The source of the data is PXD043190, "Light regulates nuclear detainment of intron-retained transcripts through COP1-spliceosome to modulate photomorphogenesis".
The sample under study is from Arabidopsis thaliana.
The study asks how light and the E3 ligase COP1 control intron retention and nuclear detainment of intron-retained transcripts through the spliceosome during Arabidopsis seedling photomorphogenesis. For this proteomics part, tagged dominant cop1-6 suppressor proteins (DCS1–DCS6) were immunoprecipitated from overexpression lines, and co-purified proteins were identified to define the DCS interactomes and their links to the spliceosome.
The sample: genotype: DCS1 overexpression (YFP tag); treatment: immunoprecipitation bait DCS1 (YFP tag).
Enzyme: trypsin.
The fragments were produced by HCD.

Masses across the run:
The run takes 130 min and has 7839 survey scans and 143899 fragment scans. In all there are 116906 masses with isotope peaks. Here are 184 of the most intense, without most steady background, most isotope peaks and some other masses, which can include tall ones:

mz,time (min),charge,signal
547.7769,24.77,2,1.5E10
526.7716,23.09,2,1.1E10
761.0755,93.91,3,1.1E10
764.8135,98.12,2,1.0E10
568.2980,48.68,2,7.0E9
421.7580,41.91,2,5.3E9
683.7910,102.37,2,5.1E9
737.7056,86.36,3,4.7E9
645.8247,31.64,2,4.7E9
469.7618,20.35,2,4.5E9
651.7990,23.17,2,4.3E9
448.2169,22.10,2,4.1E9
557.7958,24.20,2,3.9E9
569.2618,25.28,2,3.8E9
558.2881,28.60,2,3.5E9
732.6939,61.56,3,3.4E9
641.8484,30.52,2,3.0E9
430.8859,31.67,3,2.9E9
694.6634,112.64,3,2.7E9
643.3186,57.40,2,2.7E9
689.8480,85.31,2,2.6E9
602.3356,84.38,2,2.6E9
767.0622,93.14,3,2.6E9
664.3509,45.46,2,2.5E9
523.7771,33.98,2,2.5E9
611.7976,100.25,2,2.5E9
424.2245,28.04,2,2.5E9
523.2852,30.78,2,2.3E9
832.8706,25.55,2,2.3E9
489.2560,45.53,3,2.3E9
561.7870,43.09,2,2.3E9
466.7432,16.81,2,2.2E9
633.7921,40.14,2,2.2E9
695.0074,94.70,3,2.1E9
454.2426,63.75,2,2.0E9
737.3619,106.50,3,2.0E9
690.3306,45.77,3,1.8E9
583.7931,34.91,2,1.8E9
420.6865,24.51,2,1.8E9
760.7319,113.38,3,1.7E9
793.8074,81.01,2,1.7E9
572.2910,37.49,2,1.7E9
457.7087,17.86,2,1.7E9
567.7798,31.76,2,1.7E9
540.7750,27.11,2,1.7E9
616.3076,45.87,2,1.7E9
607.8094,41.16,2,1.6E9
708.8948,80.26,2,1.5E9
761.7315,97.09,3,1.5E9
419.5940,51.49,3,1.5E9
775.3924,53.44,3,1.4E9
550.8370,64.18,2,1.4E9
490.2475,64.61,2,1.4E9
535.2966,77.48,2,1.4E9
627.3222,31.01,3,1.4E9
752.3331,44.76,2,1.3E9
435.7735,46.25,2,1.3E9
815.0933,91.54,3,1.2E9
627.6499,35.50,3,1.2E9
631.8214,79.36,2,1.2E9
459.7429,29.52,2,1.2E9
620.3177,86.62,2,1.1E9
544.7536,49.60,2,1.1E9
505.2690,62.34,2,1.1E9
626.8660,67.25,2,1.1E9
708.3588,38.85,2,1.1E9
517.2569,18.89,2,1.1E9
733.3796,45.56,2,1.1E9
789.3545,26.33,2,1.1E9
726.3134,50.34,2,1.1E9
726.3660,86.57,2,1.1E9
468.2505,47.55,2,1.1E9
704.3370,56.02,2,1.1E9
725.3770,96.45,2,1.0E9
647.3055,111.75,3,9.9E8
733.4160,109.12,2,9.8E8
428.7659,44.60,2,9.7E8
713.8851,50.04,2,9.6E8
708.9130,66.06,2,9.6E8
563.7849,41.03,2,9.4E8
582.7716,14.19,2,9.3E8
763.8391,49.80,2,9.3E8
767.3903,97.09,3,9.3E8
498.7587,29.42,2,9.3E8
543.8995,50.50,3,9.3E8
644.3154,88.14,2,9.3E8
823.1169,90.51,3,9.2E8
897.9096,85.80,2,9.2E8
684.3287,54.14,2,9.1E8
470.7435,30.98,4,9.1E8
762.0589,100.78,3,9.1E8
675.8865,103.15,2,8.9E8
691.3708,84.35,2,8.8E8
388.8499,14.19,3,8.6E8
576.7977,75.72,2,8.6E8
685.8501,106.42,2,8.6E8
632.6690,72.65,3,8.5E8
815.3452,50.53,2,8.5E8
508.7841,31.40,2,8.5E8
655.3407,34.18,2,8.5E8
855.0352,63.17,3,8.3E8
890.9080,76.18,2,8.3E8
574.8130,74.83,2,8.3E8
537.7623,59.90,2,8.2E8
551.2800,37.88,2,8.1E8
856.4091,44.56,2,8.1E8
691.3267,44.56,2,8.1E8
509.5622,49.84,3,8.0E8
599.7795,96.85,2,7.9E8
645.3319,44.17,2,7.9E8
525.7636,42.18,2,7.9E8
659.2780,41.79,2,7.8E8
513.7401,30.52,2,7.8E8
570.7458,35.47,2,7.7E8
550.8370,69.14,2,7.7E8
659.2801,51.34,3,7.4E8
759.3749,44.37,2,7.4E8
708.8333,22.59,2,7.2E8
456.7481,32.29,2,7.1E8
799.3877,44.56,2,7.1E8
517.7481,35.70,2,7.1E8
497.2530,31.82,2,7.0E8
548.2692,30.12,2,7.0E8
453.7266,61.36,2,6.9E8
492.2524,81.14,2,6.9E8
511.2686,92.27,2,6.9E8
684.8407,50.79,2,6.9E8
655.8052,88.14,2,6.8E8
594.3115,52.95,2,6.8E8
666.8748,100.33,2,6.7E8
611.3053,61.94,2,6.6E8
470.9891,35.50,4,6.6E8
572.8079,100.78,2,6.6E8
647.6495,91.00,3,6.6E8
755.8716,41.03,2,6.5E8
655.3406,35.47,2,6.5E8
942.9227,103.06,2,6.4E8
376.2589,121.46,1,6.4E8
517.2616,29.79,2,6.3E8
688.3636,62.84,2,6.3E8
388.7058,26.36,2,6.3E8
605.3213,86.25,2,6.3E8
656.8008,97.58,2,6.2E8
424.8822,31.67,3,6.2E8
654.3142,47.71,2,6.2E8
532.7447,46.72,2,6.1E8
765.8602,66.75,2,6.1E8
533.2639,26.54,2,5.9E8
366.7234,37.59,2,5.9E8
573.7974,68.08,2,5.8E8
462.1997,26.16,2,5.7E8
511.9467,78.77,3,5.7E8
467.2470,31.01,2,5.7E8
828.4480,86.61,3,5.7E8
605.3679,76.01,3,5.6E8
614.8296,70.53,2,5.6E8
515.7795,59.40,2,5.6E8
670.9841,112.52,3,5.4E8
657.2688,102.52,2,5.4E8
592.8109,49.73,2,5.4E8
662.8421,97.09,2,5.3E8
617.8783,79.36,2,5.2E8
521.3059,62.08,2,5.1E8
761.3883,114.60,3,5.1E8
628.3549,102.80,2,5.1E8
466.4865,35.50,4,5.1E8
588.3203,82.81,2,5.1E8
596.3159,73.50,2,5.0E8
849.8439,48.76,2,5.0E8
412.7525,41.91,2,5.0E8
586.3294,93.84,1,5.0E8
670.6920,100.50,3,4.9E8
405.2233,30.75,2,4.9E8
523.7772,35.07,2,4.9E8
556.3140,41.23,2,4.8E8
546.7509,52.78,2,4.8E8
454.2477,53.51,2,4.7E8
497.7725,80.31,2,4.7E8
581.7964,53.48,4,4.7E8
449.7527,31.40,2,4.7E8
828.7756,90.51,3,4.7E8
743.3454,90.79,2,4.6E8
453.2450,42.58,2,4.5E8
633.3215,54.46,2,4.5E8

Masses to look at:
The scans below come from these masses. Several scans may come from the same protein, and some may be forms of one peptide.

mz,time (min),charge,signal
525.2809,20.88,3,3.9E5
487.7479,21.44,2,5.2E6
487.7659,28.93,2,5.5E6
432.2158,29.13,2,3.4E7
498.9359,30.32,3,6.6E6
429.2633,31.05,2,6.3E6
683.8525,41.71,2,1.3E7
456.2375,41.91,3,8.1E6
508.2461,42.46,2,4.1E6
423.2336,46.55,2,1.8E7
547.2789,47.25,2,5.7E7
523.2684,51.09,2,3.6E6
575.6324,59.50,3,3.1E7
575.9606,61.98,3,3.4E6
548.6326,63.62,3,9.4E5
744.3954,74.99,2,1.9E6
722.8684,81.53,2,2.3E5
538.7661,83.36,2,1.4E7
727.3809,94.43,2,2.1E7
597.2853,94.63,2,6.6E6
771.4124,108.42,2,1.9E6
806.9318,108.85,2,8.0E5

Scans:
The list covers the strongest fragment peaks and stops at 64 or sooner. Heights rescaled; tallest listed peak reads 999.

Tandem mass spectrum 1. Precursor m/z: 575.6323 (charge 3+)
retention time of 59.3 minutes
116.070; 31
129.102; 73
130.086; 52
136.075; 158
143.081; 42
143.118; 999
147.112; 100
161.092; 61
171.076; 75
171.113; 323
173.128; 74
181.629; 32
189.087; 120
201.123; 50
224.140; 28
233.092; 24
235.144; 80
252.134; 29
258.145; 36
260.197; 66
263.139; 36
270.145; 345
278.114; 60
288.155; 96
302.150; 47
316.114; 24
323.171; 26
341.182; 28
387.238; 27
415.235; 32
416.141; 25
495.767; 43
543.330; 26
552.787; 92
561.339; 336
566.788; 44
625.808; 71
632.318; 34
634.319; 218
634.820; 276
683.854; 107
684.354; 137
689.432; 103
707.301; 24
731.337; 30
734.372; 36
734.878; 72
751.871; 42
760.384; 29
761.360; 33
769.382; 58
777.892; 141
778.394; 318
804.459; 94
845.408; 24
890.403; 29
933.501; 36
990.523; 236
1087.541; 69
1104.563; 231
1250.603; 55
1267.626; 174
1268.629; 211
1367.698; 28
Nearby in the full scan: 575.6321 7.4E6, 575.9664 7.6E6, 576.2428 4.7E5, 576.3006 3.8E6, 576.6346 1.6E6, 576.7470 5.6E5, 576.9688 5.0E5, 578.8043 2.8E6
Peak labels:
143.118	a2
270.145	internal VST-H2O
561.339	y5
171.113	b2
634.820	y11^2+i
990.523	y9
1104.563	y10
634.319	y11^2
1268.629	y11+i
1267.626	y11
136.075	Y immonium
777.892	y14^2
684.354	y12^2+i
189.087	internal ST
683.854	y12^2
689.432	y6
147.112	y1
288.155	internal VST
804.459	y7
552.787	y10^2
235.144	internal VY-CO
171.076	internal ST-H2O
173.128	internal TV-CO
129.102	y1-H2O
625.808	y11-NH3^2
1087.541	y10-NH3
260.197	y2
161.092	internal ST-CO
278.114	internal YN
769.382	y14-NH3^2
1250.603	y11-NH3
130.086	y1-NH3
201.123	internal TV
302.150	internal PGF
495.767	y9^2
734.372	y13^2
933.501	y8
258.145	b3
263.139	internal VY
415.235	internal PGFL
341.182	b4-H2O
416.141	internal NGED
Hits:
1. AVSTVYNGEDKPGFLK (prob. 99%)

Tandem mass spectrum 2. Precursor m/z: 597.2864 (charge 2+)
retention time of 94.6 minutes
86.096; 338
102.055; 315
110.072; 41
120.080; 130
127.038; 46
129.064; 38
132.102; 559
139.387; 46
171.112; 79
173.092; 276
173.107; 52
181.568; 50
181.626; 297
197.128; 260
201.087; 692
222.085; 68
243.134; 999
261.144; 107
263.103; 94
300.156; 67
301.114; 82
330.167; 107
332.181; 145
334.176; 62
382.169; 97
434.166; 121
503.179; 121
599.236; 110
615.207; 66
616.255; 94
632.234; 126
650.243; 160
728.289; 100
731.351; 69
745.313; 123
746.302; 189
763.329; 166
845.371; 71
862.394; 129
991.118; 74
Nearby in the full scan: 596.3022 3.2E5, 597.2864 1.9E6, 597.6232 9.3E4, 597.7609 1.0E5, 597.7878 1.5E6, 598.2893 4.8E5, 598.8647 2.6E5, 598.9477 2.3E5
Peak labels:
243.134	y2-H2O
201.087	internal AE
132.102	y1
86.096	L/I immonium
102.055	E immonium
173.092	internal AE-CO
746.302	b7-NH3
763.329	b7
650.243	b6
332.181	y3
120.080	F immonium
862.394	b8
632.234	b6-H2O
745.313	b7-H2O
434.166	b4
330.167	internal SEL
261.144	y2
263.103	b2
171.112	internal VA
845.371	b8-NH3
300.156	internal VAE
Hits:
1. FDGNSELVAEL (prob. 99%)

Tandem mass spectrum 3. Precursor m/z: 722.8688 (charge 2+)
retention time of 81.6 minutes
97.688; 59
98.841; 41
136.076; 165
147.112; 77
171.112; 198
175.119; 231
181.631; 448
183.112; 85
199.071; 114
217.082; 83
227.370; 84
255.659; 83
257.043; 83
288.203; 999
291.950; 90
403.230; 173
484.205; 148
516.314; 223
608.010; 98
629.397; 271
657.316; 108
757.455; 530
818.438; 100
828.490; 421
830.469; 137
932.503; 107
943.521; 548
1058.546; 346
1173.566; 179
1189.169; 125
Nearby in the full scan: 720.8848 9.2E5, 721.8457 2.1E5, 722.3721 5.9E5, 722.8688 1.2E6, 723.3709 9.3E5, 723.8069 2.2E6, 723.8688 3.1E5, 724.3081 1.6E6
Peak labels:
288.203	y2
943.521	y8
757.455	y6
828.490	y7
1058.546	y9
629.397	y5
175.119	y1
516.314	y4
171.112	b2
1173.566	y10
403.230	y3
484.205	b5-H2O
199.071	internal TD-H2O
657.316	y12-H2O^2
217.082	internal TD
Hits:
1. LGTDDN[Deamidated]AQLLDIR (prob. 99%)

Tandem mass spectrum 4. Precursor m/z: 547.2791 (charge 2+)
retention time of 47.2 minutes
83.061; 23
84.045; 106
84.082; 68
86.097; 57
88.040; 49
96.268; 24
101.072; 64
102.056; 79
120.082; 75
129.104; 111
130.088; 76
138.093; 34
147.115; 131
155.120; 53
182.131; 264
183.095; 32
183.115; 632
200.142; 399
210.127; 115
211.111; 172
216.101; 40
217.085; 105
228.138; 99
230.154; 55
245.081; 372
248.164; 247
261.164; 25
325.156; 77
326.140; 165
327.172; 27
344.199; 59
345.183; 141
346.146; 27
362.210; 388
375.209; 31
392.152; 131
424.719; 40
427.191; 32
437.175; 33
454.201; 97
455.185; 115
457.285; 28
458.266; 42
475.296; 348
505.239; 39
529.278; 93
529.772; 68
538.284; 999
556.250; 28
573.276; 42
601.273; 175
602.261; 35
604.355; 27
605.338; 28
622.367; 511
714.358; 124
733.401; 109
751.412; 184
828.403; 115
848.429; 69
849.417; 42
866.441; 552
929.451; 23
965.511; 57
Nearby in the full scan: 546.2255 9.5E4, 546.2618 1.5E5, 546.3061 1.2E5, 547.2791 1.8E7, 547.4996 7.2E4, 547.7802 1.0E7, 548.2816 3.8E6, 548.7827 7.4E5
Peak labels:
538.284	parent-H2O^2
866.441	y7
622.367	y5
200.142	a2
362.210	y3
245.081	internal DE
475.296	y4
248.164	y2
751.412	y6
601.273	b5-H2O
211.111	b2-NH3
326.140	b3-NH3
345.183	y3-NH3
392.152	internal DEF
147.115	y1
714.358	b6-H2O
455.185	b4-NH3
210.127	b2-H2O
828.403	b7-H2O
129.104	y1-H2O
733.401	y6-H2O
84.045	E-H2O immonium
217.085	internal DE-CO
228.138	b2
454.201	b4-H2O
102.056	E immonium
325.156	b3-H2O
130.088	y1-NH3
120.082	F immonium
848.429	y7-H2O
84.082	K-NH3 immonium
101.072	a1
344.199	y3-H2O
86.097	L/I immonium
965.511	y8
230.154	y2-H2O
88.040	D immonium
849.417	y7-NH3
458.266	y4-NH3
216.101	internal NT
424.719	y7-H2O^2
505.239	internal DEFL
602.261	b5-NH3
375.209	internal FLN
605.338	y5-NH3
457.285	y4-H2O
604.355	y5-H2O
261.164	internal FL
929.451	b8-H2O
Hits:
1. QVDEFLNTK (prob. 99%)

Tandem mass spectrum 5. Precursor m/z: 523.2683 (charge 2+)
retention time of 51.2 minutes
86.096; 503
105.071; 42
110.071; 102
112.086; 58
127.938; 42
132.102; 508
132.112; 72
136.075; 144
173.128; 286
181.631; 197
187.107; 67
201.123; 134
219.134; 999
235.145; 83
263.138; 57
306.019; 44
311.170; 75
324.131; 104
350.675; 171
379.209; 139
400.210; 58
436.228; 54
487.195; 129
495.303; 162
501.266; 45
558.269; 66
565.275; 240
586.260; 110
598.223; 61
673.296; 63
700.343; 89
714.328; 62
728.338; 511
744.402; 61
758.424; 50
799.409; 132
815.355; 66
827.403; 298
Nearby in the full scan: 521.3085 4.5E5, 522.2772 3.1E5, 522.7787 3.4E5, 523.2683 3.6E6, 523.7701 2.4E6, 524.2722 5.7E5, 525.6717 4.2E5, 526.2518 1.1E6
Peak labels:
219.134	y2
728.338	b6
132.102	y1
86.096	L/I immonium
827.403	b7
565.275	b5
136.075	Y immonium
379.209	b3
201.123	y2-H2O
799.409	a7
487.195	internal HGEY
324.131	internal HGE
110.071	H immonium
700.343	a6
235.145	internal YV-CO
187.107	internal VS
263.138	internal YV
436.228	b4
Hits:
1. LQHGEYVSL (prob. 99%)

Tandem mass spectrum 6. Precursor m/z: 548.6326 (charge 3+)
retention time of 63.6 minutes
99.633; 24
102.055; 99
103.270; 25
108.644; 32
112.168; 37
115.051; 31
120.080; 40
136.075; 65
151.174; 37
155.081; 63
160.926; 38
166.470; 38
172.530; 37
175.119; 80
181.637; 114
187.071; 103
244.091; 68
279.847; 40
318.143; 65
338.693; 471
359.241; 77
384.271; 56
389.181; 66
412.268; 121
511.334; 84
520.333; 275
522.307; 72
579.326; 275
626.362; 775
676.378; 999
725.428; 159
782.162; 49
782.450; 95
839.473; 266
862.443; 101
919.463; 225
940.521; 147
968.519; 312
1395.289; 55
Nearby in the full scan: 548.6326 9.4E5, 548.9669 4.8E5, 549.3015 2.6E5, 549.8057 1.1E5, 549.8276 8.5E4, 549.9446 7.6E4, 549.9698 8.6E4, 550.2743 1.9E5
Peak labels:
676.378	y6
626.362	b6
338.693	y6^2
968.519	b10
579.326	y5
839.473	b9
919.463	y9
725.428	b7
940.521	a10
412.268	b4
187.071	internal GE
862.443	y8
102.055	E immonium
782.450	b8
511.334	b5
175.119	y1
359.241	y3
522.307	y4
244.091	internal GGE
389.181	internal PGYA
136.075	Y immonium
318.143	internal PGY
155.081	internal PG
384.271	a4
115.051	internal GG
Hits:
1. RGVVVDVGGEPGYAIR (prob. 99%)

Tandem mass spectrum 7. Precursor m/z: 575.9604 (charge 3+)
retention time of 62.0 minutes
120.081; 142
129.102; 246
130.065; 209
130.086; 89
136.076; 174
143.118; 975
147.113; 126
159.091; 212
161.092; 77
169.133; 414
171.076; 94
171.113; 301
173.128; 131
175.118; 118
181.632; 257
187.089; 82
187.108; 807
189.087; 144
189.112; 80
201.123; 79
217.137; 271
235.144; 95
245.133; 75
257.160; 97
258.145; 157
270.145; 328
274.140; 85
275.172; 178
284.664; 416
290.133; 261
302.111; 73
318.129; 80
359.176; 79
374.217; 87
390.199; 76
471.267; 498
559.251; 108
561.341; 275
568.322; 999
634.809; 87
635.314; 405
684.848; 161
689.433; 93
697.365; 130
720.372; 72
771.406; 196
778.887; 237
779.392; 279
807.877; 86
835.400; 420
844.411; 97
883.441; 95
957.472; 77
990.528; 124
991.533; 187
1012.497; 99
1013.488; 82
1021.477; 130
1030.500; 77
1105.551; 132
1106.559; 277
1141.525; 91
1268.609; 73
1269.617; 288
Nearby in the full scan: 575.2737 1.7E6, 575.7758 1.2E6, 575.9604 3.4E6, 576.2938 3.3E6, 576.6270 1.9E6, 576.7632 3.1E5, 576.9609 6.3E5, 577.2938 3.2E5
Compared with scan 1, the neutral mass is about 0.98 Da heavier. Shared peaks include that scan's b2, b3, y1, y5, y6 and y9. Moved by the same mass, divided by the ion's charge: scan 1's y10 to 1105.551, y11 to 1268.609, y11^2 to 634.809.
Peak labels:
143.118	a2
171.113	b2
561.341	y5
129.102	y1-H2O
136.076	Y immonium
258.145	b3
120.081	F immonium
1105.551	y10
147.113	y1
990.528	y9
689.433	y6
130.086	y1-NH3
634.809	y11^2
1268.609	y11
Hits:
1. AVSTVYN[Deamidated]GEDKPGFLK (prob. 95%)

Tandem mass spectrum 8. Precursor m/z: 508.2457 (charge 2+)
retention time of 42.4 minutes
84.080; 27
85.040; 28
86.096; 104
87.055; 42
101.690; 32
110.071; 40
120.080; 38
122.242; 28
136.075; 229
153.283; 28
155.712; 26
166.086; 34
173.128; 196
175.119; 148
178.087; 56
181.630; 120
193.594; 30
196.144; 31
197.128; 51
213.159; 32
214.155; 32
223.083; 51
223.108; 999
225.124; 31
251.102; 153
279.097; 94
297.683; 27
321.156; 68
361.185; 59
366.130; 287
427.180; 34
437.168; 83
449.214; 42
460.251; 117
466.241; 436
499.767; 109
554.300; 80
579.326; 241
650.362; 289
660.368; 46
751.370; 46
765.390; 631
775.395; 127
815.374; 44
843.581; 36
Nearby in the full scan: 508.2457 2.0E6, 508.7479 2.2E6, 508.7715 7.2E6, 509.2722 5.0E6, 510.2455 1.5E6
Peak labels:
223.108	a2
765.390	y7
466.241	y4
650.362	y6
366.130	b3
579.326	y5
136.075	Y immonium
251.102	b2
175.119	y1
86.096	L/I immonium
279.097	internal YD
437.168	b4
321.156	y2-NH3
449.214	y4-NH3
Hits:
1. SYDAIGAYR (prob. 99%)

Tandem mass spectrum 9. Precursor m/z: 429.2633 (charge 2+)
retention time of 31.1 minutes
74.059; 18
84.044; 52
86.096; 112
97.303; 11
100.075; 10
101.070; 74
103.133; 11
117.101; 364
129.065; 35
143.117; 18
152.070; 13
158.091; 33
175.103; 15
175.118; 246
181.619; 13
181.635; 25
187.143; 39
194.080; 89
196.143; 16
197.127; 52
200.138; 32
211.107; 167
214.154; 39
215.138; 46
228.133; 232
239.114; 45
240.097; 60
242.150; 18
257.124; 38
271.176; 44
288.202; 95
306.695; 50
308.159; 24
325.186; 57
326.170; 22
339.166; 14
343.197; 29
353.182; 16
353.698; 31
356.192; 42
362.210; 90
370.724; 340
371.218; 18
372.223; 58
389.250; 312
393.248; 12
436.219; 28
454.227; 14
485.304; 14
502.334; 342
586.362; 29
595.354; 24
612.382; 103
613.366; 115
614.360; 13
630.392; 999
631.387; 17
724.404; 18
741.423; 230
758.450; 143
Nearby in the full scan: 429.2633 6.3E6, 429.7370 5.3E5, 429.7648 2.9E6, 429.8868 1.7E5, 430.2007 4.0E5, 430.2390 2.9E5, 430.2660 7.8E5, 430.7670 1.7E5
Peak labels:
630.392	y5
502.334	y4
370.724	y6-H2O^2
389.250	y3
175.118	y1
228.133	b2
741.423	y6-NH3
211.107	b2-NH3
758.450	y6
613.366	y5-NH3
86.096	L/I immonium
612.382	y5-H2O
288.202	y2
101.070	Q immonium
372.223	y3-NH3
325.186	internal QIT-H2O
84.044	Q-NH3 immonium
197.127	internal IT-H2O
306.695	y5-H2O^2
215.138	internal IT
271.176	y2-NH3
356.192	b3
187.143	internal IT-CO
214.154	internal QI-CO
257.124	internal QQ
158.091	y1-NH3
200.138	a2
343.197	internal QIT
242.150	internal QI
74.059	T immonium
371.218	y6-NH3^2
339.166	b3-NH3
485.304	y4-NH3
Hits:
1. VQQITIR (prob. 99%)

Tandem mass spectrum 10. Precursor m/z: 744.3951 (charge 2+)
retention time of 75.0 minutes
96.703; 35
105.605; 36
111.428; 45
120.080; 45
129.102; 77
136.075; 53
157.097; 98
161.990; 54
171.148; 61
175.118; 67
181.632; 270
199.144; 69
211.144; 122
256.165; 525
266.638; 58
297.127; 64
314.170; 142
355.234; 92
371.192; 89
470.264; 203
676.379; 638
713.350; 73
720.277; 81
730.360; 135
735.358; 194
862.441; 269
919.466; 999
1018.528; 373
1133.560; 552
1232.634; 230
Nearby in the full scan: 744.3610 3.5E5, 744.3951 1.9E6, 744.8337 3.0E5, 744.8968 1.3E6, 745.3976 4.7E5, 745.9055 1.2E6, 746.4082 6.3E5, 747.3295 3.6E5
Relative to scan 6, this peptide measures about 156.10 Da lighter. Shared peaks include scan 6's y1, y6, y8 and y9. Shifted by that mass: that scan's b4 to 256.165 (b3 here), b5 to 355.234 (b4 here), b6 to 470.264 (b5 here).
Peak labels:
919.466	y9
676.379	y6
1133.560	y11
256.165	b3
1018.528	y10
862.441	y8
1232.634	y12
470.264	b5
314.170	internal VVD
157.097	b2
355.234	b4
371.192	internal VDVG
129.102	a2
199.144	internal VV
175.118	y1
171.148	internal VV-CO
136.075	Y immonium
Hits:
1. GVVVDVGGEPGYAIR (prob. 99%)

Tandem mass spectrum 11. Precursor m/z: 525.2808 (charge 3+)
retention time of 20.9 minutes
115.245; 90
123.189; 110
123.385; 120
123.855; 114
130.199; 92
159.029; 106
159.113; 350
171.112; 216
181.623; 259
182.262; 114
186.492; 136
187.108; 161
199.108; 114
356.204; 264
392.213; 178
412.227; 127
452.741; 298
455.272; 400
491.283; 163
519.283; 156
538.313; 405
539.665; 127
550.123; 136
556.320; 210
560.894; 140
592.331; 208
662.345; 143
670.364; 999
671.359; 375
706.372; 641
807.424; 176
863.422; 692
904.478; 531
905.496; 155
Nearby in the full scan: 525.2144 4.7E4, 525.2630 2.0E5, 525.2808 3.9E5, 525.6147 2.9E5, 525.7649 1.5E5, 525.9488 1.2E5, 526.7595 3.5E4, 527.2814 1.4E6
Peak labels:
670.364	b6
706.372	y7
904.478	y9
538.313	b5-H2O
455.272	b4
159.113	internal VS-CO
452.741	y9^2
356.204	b3
171.112	internal AV
556.320	b5
592.331	y6
392.213	y4
807.424	y8
491.283	y5
187.108	internal VS
519.283	parent-H2O^3
199.108	internal PT
Hits:
1. RQAVTNPTNTVSGTK (prob. 99%)

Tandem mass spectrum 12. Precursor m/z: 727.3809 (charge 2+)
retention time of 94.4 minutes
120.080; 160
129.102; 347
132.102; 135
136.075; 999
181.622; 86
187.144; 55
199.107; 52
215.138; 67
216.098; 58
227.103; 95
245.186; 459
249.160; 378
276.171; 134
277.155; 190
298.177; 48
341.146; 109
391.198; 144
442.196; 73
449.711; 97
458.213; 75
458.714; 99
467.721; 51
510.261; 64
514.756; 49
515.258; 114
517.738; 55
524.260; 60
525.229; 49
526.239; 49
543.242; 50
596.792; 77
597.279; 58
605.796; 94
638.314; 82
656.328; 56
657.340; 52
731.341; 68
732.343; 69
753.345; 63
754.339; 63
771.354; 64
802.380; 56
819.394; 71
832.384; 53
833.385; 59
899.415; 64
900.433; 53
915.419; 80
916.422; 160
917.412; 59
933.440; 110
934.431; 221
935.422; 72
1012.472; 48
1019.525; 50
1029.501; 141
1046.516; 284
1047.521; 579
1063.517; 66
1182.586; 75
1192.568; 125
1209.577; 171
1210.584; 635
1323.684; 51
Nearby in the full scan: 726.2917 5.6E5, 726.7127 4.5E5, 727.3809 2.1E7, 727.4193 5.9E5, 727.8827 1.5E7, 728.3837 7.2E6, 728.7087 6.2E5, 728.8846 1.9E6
Peak labels:
136.075	Y immonium
245.186	y2
249.160	internal LY-CO
1046.516	b9
277.155	internal LY
1209.577	b10
120.080	F immonium
391.198	b3
132.102	y1
276.171	b2
933.440	b8
341.146	internal PEN
227.103	internal PE
915.419	b8-H2O
458.213	b8-H2O^2
442.196	internal PENT
731.341	b6
215.138	internal TL
216.098	internal NT
656.328	internal PENTTL
187.144	internal TL-CO
832.384	b7
199.107	internal PE-CO
543.242	internal PENTT
514.756	b9-H2O^2
Hits:
1. FKDPENTTLYIL (prob. 99%)

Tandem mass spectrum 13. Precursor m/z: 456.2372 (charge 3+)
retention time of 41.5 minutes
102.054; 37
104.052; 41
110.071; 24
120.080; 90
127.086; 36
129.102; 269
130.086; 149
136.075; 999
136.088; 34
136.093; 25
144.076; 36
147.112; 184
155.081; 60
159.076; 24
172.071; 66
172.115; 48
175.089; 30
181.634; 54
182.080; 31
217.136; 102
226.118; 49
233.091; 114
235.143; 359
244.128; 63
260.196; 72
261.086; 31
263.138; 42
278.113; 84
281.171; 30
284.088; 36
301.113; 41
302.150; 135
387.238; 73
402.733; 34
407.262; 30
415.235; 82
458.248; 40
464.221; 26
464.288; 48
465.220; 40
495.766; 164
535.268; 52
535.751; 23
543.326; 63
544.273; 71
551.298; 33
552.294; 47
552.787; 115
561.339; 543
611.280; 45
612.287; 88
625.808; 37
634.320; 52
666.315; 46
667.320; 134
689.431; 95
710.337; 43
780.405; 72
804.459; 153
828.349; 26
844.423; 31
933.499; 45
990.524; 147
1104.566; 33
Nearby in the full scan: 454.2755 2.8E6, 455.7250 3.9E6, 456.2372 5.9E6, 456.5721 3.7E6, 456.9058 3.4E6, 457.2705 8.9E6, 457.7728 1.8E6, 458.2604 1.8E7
Relative to scan 1, the neutral mass is about 358.19 Da lighter. The peaks in common include scan 1's y6, y7, y8, y9, y9^2, y10, y10^2 and y11^2.
Peak labels:
136.075	Y immonium
561.339	y5
235.143	a2
129.102	y1-H2O
147.112	y1
495.766	y9^2
804.459	y7
130.086	y1-NH3
990.524	y9
302.150	internal PGF
552.787	y10^2
689.431	y6
120.080	F immonium
278.113	internal YN
415.235	internal PGFL
260.196	y2
544.273	y10-NH3^2
172.071	internal NG
244.128	internal DK
155.081	internal PG
634.320	y11^2
464.288	y4
933.499	y8
263.138	b2
301.113	internal NGE
458.248	y8-H2O^2
102.054	E immonium
625.808	y11-NH3^2
144.076	internal NG-CO
127.086	internal PG-CO
402.733	y7^2
1104.566	y10
281.171	y5^2
407.262	y3
Hits:
1. VYNGEDKPGFLK (prob. 99%)

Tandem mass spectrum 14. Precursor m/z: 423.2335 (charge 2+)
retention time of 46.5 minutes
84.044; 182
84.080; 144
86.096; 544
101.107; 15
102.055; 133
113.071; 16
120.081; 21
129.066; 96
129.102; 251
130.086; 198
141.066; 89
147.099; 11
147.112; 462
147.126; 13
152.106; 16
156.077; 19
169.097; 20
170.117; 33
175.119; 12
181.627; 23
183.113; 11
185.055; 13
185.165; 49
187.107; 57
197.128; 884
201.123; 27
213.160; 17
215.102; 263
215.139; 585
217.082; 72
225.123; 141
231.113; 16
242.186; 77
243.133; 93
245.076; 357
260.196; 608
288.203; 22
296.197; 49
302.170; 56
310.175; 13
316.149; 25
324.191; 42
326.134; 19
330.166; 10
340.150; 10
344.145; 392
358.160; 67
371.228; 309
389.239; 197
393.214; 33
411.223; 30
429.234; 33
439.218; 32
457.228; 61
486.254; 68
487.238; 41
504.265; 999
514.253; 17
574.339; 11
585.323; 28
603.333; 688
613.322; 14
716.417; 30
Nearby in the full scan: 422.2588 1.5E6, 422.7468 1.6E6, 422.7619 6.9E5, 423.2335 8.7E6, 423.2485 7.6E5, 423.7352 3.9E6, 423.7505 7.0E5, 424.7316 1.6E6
Peak labels:
504.265	y4
603.333	y5
260.196	y2
215.139	a2
86.096	L/I immonium
147.112	y1
344.145	internal VDE
245.076	internal DE
371.228	y3-H2O
215.102	internal VD
129.102	y1-H2O
130.086	y1-NH3
389.239	y3
84.044	E-H2O immonium
84.080	K-NH3 immonium
225.123	b2-H2O
102.055	a1
243.133	b2
242.186	y2-H2O
217.082	internal DE-CO
486.254	y4-H2O
358.160	internal DEL
457.228	b4
187.107	internal VD-CO
302.170	y5^2
185.165	internal LV-CO
324.191	b3-H2O
487.238	y4-NH3
429.234	a4
439.218	b4-H2O
716.417	y6
585.323	y5-H2O
326.134	internal VDE-H2O
213.160	internal LV
101.107	K immonium
340.150	internal DEL-H2O
Hits:
1. ELVDELK (prob. 99%)

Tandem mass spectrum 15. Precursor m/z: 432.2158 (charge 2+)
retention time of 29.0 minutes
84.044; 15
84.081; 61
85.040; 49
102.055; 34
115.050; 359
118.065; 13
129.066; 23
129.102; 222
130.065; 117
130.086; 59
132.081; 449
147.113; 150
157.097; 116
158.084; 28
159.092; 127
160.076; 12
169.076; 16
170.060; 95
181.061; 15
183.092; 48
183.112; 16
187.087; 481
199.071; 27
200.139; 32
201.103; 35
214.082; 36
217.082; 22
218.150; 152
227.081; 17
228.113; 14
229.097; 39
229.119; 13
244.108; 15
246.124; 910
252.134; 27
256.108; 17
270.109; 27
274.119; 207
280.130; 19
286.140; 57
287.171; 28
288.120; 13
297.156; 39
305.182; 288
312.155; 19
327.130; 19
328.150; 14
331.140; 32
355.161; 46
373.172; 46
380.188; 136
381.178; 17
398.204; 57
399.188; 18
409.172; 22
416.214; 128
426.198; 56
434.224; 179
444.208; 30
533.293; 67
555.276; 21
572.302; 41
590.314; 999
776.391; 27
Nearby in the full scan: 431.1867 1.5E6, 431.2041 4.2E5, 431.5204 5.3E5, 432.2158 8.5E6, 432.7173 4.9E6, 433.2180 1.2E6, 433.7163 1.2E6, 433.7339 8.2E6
Peak labels:
590.314	y6
246.124	a2
305.182	y3
129.102	y1-H2O
274.119	b2
434.224	y4
218.150	y2
147.113	y1
380.188	y7-NH3^2
416.214	y4-H2O
159.092	W immonium
157.097	internal GV
533.293	y5
84.081	K-NH3 immonium
130.086	y1-NH3
286.140	internal GVE
373.172	internal GVES
572.302	y6-H2O
102.055	E immonium
331.140	b3
200.139	y2-H2O
287.171	y3-H2O
776.391	y7
270.109	internal ESA-H2O
199.071	internal ES-H2O
217.082	internal ES
256.108	b2-H2O
84.044	E-H2O immonium
244.108	internal WG
288.120	internal ESA
229.119	internal VE
Hits:
1. SWGVESAK (prob. 99%)

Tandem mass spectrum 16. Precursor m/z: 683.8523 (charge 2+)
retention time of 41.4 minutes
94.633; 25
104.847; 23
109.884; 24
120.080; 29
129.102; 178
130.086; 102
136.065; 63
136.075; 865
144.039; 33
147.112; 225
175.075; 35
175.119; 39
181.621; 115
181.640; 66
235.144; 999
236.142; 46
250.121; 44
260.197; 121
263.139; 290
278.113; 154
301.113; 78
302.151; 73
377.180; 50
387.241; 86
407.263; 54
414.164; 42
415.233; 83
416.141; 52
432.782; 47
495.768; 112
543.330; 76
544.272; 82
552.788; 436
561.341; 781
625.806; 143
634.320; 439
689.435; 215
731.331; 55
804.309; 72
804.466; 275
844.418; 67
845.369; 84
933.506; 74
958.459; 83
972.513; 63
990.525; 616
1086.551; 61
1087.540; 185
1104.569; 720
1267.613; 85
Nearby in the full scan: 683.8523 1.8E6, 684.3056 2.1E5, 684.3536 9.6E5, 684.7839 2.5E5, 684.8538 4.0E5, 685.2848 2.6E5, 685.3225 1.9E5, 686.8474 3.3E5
The same neutral mass as scan 13, in a different charge state and at about the same time. Shared peaks include that scan's y6, y7, y8, y9, y9^2, y10, y10^2 and y11^2.
Peak labels:
235.144	a2
136.075	Y immonium
561.341	y5
1104.569	y10
990.525	y9
634.320	y11^2
552.788	y10^2
263.139	b2
804.466	y7
147.112	y1
689.435	y6
1087.540	y10-NH3
129.102	y1-H2O
278.113	internal YN
625.806	y11-NH3^2
260.197	y2
495.768	y9^2
130.086	y1-NH3
415.233	internal PGFL
544.272	y10-NH3^2
301.113	internal NGE
933.506	y8
302.151	internal PGF
972.513	y9-H2O
1086.551	y10-H2O
407.263	y3
416.141	internal NGED
377.180	b3
250.121	internal YN-CO
120.080	F immonium
Hits:
1. VYNGEDKPGFLK (prob. 99%)

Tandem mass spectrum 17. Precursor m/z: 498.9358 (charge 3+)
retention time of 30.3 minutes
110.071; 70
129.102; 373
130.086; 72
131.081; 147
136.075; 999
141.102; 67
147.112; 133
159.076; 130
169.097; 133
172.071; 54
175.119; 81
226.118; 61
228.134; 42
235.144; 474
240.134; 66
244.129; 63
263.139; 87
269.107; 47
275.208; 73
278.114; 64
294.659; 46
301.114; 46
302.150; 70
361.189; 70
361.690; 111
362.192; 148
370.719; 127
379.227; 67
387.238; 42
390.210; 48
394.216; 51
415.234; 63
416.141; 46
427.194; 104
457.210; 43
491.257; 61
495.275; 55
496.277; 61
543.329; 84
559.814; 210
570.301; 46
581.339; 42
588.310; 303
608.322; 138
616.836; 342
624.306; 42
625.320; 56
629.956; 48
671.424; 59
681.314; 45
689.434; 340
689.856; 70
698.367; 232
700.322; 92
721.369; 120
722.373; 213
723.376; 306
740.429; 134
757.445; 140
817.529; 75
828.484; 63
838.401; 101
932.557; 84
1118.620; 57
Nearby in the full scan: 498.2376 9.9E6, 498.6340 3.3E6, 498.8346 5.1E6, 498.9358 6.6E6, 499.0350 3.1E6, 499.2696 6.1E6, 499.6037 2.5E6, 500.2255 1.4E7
Relative to scan 16, the neutral mass is about 128.10 Da heavier. Recurring here: that scan's b2 and y1. Moved by the same mass, divided by the ion's charge: that scan's y5 to 689.434 (y6 here), y6 to 817.529 (y7 here), y7 to 932.557 (y8 here), y9 to 1118.620 (y10 here), y9^2 to 559.814 (y10^2 here).
Peak labels:
136.075	Y immonium
235.144	a2
129.102	y1-H2O
616.836	y11^2
689.434	y6
698.367	y12^2
559.814	y10^2
608.322	y11-NH3^2
147.112	y1
263.139	b2
543.329	internal PGFLK
932.557	y8
817.529	y7
275.208	y2
130.086	y1-NH3
302.150	internal PGF
689.856	y12-NH3^2
278.114	internal YN
244.129	internal DK
415.234	internal PGFL
1118.620	y10
172.071	internal NG
416.141	internal NGED
301.114	internal NGE
Hits:
1. VYNGEDKPGFLKK (prob. 99%)

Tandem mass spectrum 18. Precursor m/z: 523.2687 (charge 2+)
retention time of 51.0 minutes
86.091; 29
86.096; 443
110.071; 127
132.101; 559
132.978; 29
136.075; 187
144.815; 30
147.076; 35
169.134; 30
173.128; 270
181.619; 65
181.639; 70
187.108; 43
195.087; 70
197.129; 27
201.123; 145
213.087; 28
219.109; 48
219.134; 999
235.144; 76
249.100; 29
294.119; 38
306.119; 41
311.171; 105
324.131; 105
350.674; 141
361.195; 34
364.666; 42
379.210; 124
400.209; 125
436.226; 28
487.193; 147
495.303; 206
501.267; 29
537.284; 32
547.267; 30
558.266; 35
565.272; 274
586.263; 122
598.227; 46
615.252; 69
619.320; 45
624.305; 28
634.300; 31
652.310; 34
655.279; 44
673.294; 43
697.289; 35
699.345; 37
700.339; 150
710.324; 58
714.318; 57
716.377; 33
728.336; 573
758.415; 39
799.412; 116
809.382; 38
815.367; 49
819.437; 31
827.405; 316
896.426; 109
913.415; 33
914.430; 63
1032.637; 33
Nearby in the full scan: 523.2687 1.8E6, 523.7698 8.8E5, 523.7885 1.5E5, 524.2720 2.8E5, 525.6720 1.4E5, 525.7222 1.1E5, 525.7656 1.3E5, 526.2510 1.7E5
Same precursor as scan 5 and at about the same time. Recurring here: scan 5's b3, b4, b5, b6, b7, y1 and y2.
Peak labels:
219.134	y2
728.336	b6
132.101	y1
86.096	L/I immonium
827.405	b7
565.272	b5
136.075	Y immonium
700.339	a6
487.193	internal HGEY
201.123	y2-H2O
110.071	H immonium
379.210	b3
799.412	a7
896.426	b8-H2O
324.131	internal HGE
195.087	internal HG
914.430	b8
710.324	b6-H2O
187.108	internal VS
364.666	b6^2
306.119	internal HGE-H2O
809.382	b7-H2O
361.195	b3-H2O
547.267	b5-H2O
436.226	b4
Hits:
1. LQHGEYVSL (prob. 99%)

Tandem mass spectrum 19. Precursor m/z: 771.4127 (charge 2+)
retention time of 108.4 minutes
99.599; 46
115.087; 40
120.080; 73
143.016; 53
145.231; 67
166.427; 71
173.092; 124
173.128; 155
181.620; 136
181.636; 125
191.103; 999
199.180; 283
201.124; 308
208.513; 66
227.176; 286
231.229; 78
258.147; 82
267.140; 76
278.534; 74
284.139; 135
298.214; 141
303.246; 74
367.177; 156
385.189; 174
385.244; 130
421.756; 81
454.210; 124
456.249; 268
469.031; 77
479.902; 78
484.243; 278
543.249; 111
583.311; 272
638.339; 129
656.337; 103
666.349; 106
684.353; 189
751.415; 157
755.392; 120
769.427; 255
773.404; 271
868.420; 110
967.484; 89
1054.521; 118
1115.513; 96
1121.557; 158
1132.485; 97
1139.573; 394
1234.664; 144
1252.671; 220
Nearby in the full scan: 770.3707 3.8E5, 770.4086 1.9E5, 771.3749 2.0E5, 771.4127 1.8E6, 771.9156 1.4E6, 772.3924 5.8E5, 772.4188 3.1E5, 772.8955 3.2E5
Peak labels:
191.103	y2
1139.573	b11
201.124	internal VT
227.176	b2
199.180	a2
484.243	internal PESGL
583.311	internal PESGLV
773.404	y8
769.427	b7
1252.671	b12
385.189	internal PWT
1121.557	b11-H2O
751.415	b7-H2O
367.177	internal PWT-H2O
173.128	internal VT-CO
298.214	b3
284.139	internal PW
385.244	b4
173.092	y2-H2O
755.392	y8-H2O
258.147	internal SGL
Hits:
1. LLASPWTPESGLVTA (prob. 99%)

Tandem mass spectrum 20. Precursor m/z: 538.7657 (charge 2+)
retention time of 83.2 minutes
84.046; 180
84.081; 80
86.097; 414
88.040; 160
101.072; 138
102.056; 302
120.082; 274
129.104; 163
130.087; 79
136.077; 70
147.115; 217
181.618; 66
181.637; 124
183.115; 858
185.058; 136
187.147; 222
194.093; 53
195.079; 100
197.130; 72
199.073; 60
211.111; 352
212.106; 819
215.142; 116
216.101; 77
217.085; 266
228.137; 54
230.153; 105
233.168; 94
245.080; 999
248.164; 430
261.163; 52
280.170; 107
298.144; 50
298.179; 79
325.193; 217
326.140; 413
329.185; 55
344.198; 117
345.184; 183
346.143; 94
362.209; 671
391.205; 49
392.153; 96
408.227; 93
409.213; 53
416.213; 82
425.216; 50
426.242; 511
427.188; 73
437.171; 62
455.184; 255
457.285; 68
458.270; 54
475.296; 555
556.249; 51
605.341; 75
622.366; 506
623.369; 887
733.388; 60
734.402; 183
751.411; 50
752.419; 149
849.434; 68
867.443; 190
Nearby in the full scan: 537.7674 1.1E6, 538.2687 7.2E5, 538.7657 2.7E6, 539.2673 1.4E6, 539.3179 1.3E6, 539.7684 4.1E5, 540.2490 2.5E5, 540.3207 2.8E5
Against scan 4, the neutral mass is about 17.03 Da lighter. Shared peaks include that scan's y1, y2, y3, y4, y5 and y6. Shifted by that mass: scan 4's b2 to 211.111.
Peak labels:
245.080	internal DE
183.115	a2
362.209	y3
475.296	y4
622.366	y5
248.164	y2
86.097	L/I immonium
326.140	b3
211.111	b2
102.056	E immonium
120.082	F immonium
217.085	internal DE-CO
455.184	b4
147.115	y1
345.184	y3-NH3
84.046	a1
129.104	y1-H2O
88.040	D immonium
101.072	Q immonium
344.198	y3-H2O
230.153	y2-H2O
392.153	internal DEF
233.168	internal FL-CO
84.081	K-NH3 immonium
130.087	y1-NH3
216.101	internal NT
605.341	y5-NH3
427.188	a4
457.285	y4-H2O
437.171	b4-H2O
329.185	internal LNT
228.137	internal LN
458.270	y4-NH3
261.163	internal FL
751.411	y6
298.144	a3
Hits:
1. [Gln->pyro-Glu]-QVDEFLNTK (prob. 99%)

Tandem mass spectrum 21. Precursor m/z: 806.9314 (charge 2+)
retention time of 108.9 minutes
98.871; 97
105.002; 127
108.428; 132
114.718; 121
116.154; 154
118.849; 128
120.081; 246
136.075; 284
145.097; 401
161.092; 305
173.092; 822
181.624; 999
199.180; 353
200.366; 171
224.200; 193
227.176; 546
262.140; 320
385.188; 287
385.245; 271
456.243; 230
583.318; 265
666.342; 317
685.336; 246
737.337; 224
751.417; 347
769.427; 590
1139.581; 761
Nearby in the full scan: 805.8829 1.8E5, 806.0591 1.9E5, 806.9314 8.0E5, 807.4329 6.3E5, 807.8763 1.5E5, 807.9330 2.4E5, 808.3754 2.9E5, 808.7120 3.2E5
Compared with scan 19, the neutral mass is about 71.04 Da heavier. Shared peaks include that scan's b2, b4, b7 and b11. Shifted by that mass: that scan's y2 to 262.140 (y3 here).
Peak labels:
1139.581	b11
769.427	b7
227.176	b2
199.180	a2
751.417	b7-H2O
262.140	y3
161.092	y2
385.188	internal PWT
385.245	b4
Hits:
1. LLASPWTPESGLVTAA (prob. 90%)

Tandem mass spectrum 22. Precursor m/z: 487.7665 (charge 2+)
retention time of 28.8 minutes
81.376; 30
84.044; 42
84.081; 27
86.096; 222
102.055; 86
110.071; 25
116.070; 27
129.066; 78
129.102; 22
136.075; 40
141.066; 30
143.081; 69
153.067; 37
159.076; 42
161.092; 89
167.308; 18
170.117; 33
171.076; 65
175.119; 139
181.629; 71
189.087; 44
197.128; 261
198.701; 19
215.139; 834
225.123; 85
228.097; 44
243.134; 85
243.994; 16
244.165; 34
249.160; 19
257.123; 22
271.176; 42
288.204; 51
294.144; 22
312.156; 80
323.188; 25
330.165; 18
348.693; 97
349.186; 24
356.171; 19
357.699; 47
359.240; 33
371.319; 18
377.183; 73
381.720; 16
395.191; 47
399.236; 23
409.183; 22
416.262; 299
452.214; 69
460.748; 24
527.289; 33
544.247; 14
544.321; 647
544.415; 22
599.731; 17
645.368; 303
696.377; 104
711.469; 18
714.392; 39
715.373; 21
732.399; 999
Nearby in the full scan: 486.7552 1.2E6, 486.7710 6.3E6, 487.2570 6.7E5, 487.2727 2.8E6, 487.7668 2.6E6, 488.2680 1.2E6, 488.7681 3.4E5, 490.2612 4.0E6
Peak labels:
732.399	y8
215.139	a2
544.321	y6
645.368	y7
416.262	y4
86.096	L/I immonium
175.119	y1
161.092	internal ST-CO
102.055	a1
225.123	b2-H2O
243.134	b2
312.156	b3-H2O
129.066	internal GA
171.076	internal ST-H2O
288.204	y2
357.699	y8-H2O^2
189.087	internal ST
159.076	internal TG
84.044	E-H2O immonium
271.176	y2-NH3
714.392	y8-H2O
527.289	y6-NH3
359.240	y3
141.066	internal TG-H2O
323.188	y7^2
399.236	y4-NH3
257.123	internal GAGA
715.373	y8-NH3
330.165	b3
Hits:
1. EISTGAGAIR (prob. 99%)

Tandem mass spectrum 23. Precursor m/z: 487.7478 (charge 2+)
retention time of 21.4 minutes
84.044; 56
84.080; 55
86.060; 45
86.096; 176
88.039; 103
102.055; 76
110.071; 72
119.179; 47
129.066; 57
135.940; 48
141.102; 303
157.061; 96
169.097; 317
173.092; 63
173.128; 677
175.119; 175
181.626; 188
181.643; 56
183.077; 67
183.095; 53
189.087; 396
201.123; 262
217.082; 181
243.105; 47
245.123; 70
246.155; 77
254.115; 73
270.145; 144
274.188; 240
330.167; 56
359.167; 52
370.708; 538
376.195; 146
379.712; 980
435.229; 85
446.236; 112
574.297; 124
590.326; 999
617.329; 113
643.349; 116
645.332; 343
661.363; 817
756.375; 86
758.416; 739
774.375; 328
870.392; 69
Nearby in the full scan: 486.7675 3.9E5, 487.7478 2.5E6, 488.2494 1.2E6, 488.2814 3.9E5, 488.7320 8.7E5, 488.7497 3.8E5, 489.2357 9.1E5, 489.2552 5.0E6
Peak labels:
173.128	a2
645.332	y6
774.375	y7
201.123	b2
86.096	L/I immonium
175.119	y1
574.297	y5
446.236	y4
435.229	y8-H2O^2
246.155	y2
102.055	E immonium
84.044	E-H2O immonium
330.167	b3
Hits:
1. SLEAQAEAR (prob. 99%)

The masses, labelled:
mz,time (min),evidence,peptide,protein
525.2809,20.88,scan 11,RQAVTNPTNTVSGTK,HSP70-10
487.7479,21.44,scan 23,SLEAQAEAR,rpoC1
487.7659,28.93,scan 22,EISTGAGAIR,rpoC1
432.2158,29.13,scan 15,SWGVESAK,STR4
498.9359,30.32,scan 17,VYNGEDKPGFLKK,STR4
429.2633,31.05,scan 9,VQQITIR,HSP70-10
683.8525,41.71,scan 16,VYNGEDKPGFLK,STR4
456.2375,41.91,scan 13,VYNGEDKPGFLK,STR4
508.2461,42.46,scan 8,SYDAIGAYR,rpoC1
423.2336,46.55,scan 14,ELVDELK,STR4
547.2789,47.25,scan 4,QVDEFLNTK,STR4
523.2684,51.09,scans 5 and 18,LQHGEYVSL,LACS9 (or a close relative)
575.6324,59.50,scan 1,AVSTVYNGEDKPGFLK,STR4
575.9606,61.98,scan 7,AVSTVYN[Deamidated]GEDKPGFLK,STR4
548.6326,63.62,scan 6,RGVVVDVGGEPGYAIR,LACS9
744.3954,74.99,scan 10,GVVVDVGGEPGYAIR,LACS9
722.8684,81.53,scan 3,LGTDDN[Deamidated]AQLLDIR,STR4
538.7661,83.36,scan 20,[Gln->pyro-Glu]-QVDEFLNTK,STR4
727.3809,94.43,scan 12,FKDPENTTLYIL,STR4
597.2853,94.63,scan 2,FDGNSELVAEL,STR4
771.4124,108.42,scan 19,LLASPWTPESGLVTA,LACS9
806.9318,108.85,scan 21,LLASPWTPESGLVTAA,LACS9

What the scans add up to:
- Scans 1, 2, 3, 4, 7, 12, 13, 14, 15, 16, 17 and 20: 9 peptides of Rhodanese-like domain-containing protein 4, chloroplastic (STR4, Q9M158). These scans cover residues 129-136, 142-154, 174-190, 195-206, 209-219, 329-337 and 342-348 of its 466 residues.
- Scans 5, 6, 10, 18, 19 and 21: 5 peptides of Long chain acyl-CoA synthetase 9, chloroplastic (LACS9, Q9CAP8). These scans cover residues 27-42, 558-566 and 655-670 of its 691 residues. 1 of the peptides could also come from a close relative.
- Scans 8, 22 and 23: 3 peptides of DNA-directed RNA polymerase subunit beta' (rpoC1, P56763). These scans cover residues 191-200, 502-510 and 584-592 of its 680 residues.
- Scans 9 and 11: 2 peptides of Heat shock 70 kDa protein 10, mitochondrial (HSP70-10, Q9LDZ0). These scans cover residues 111-125 and 545-551 of its 682 residues.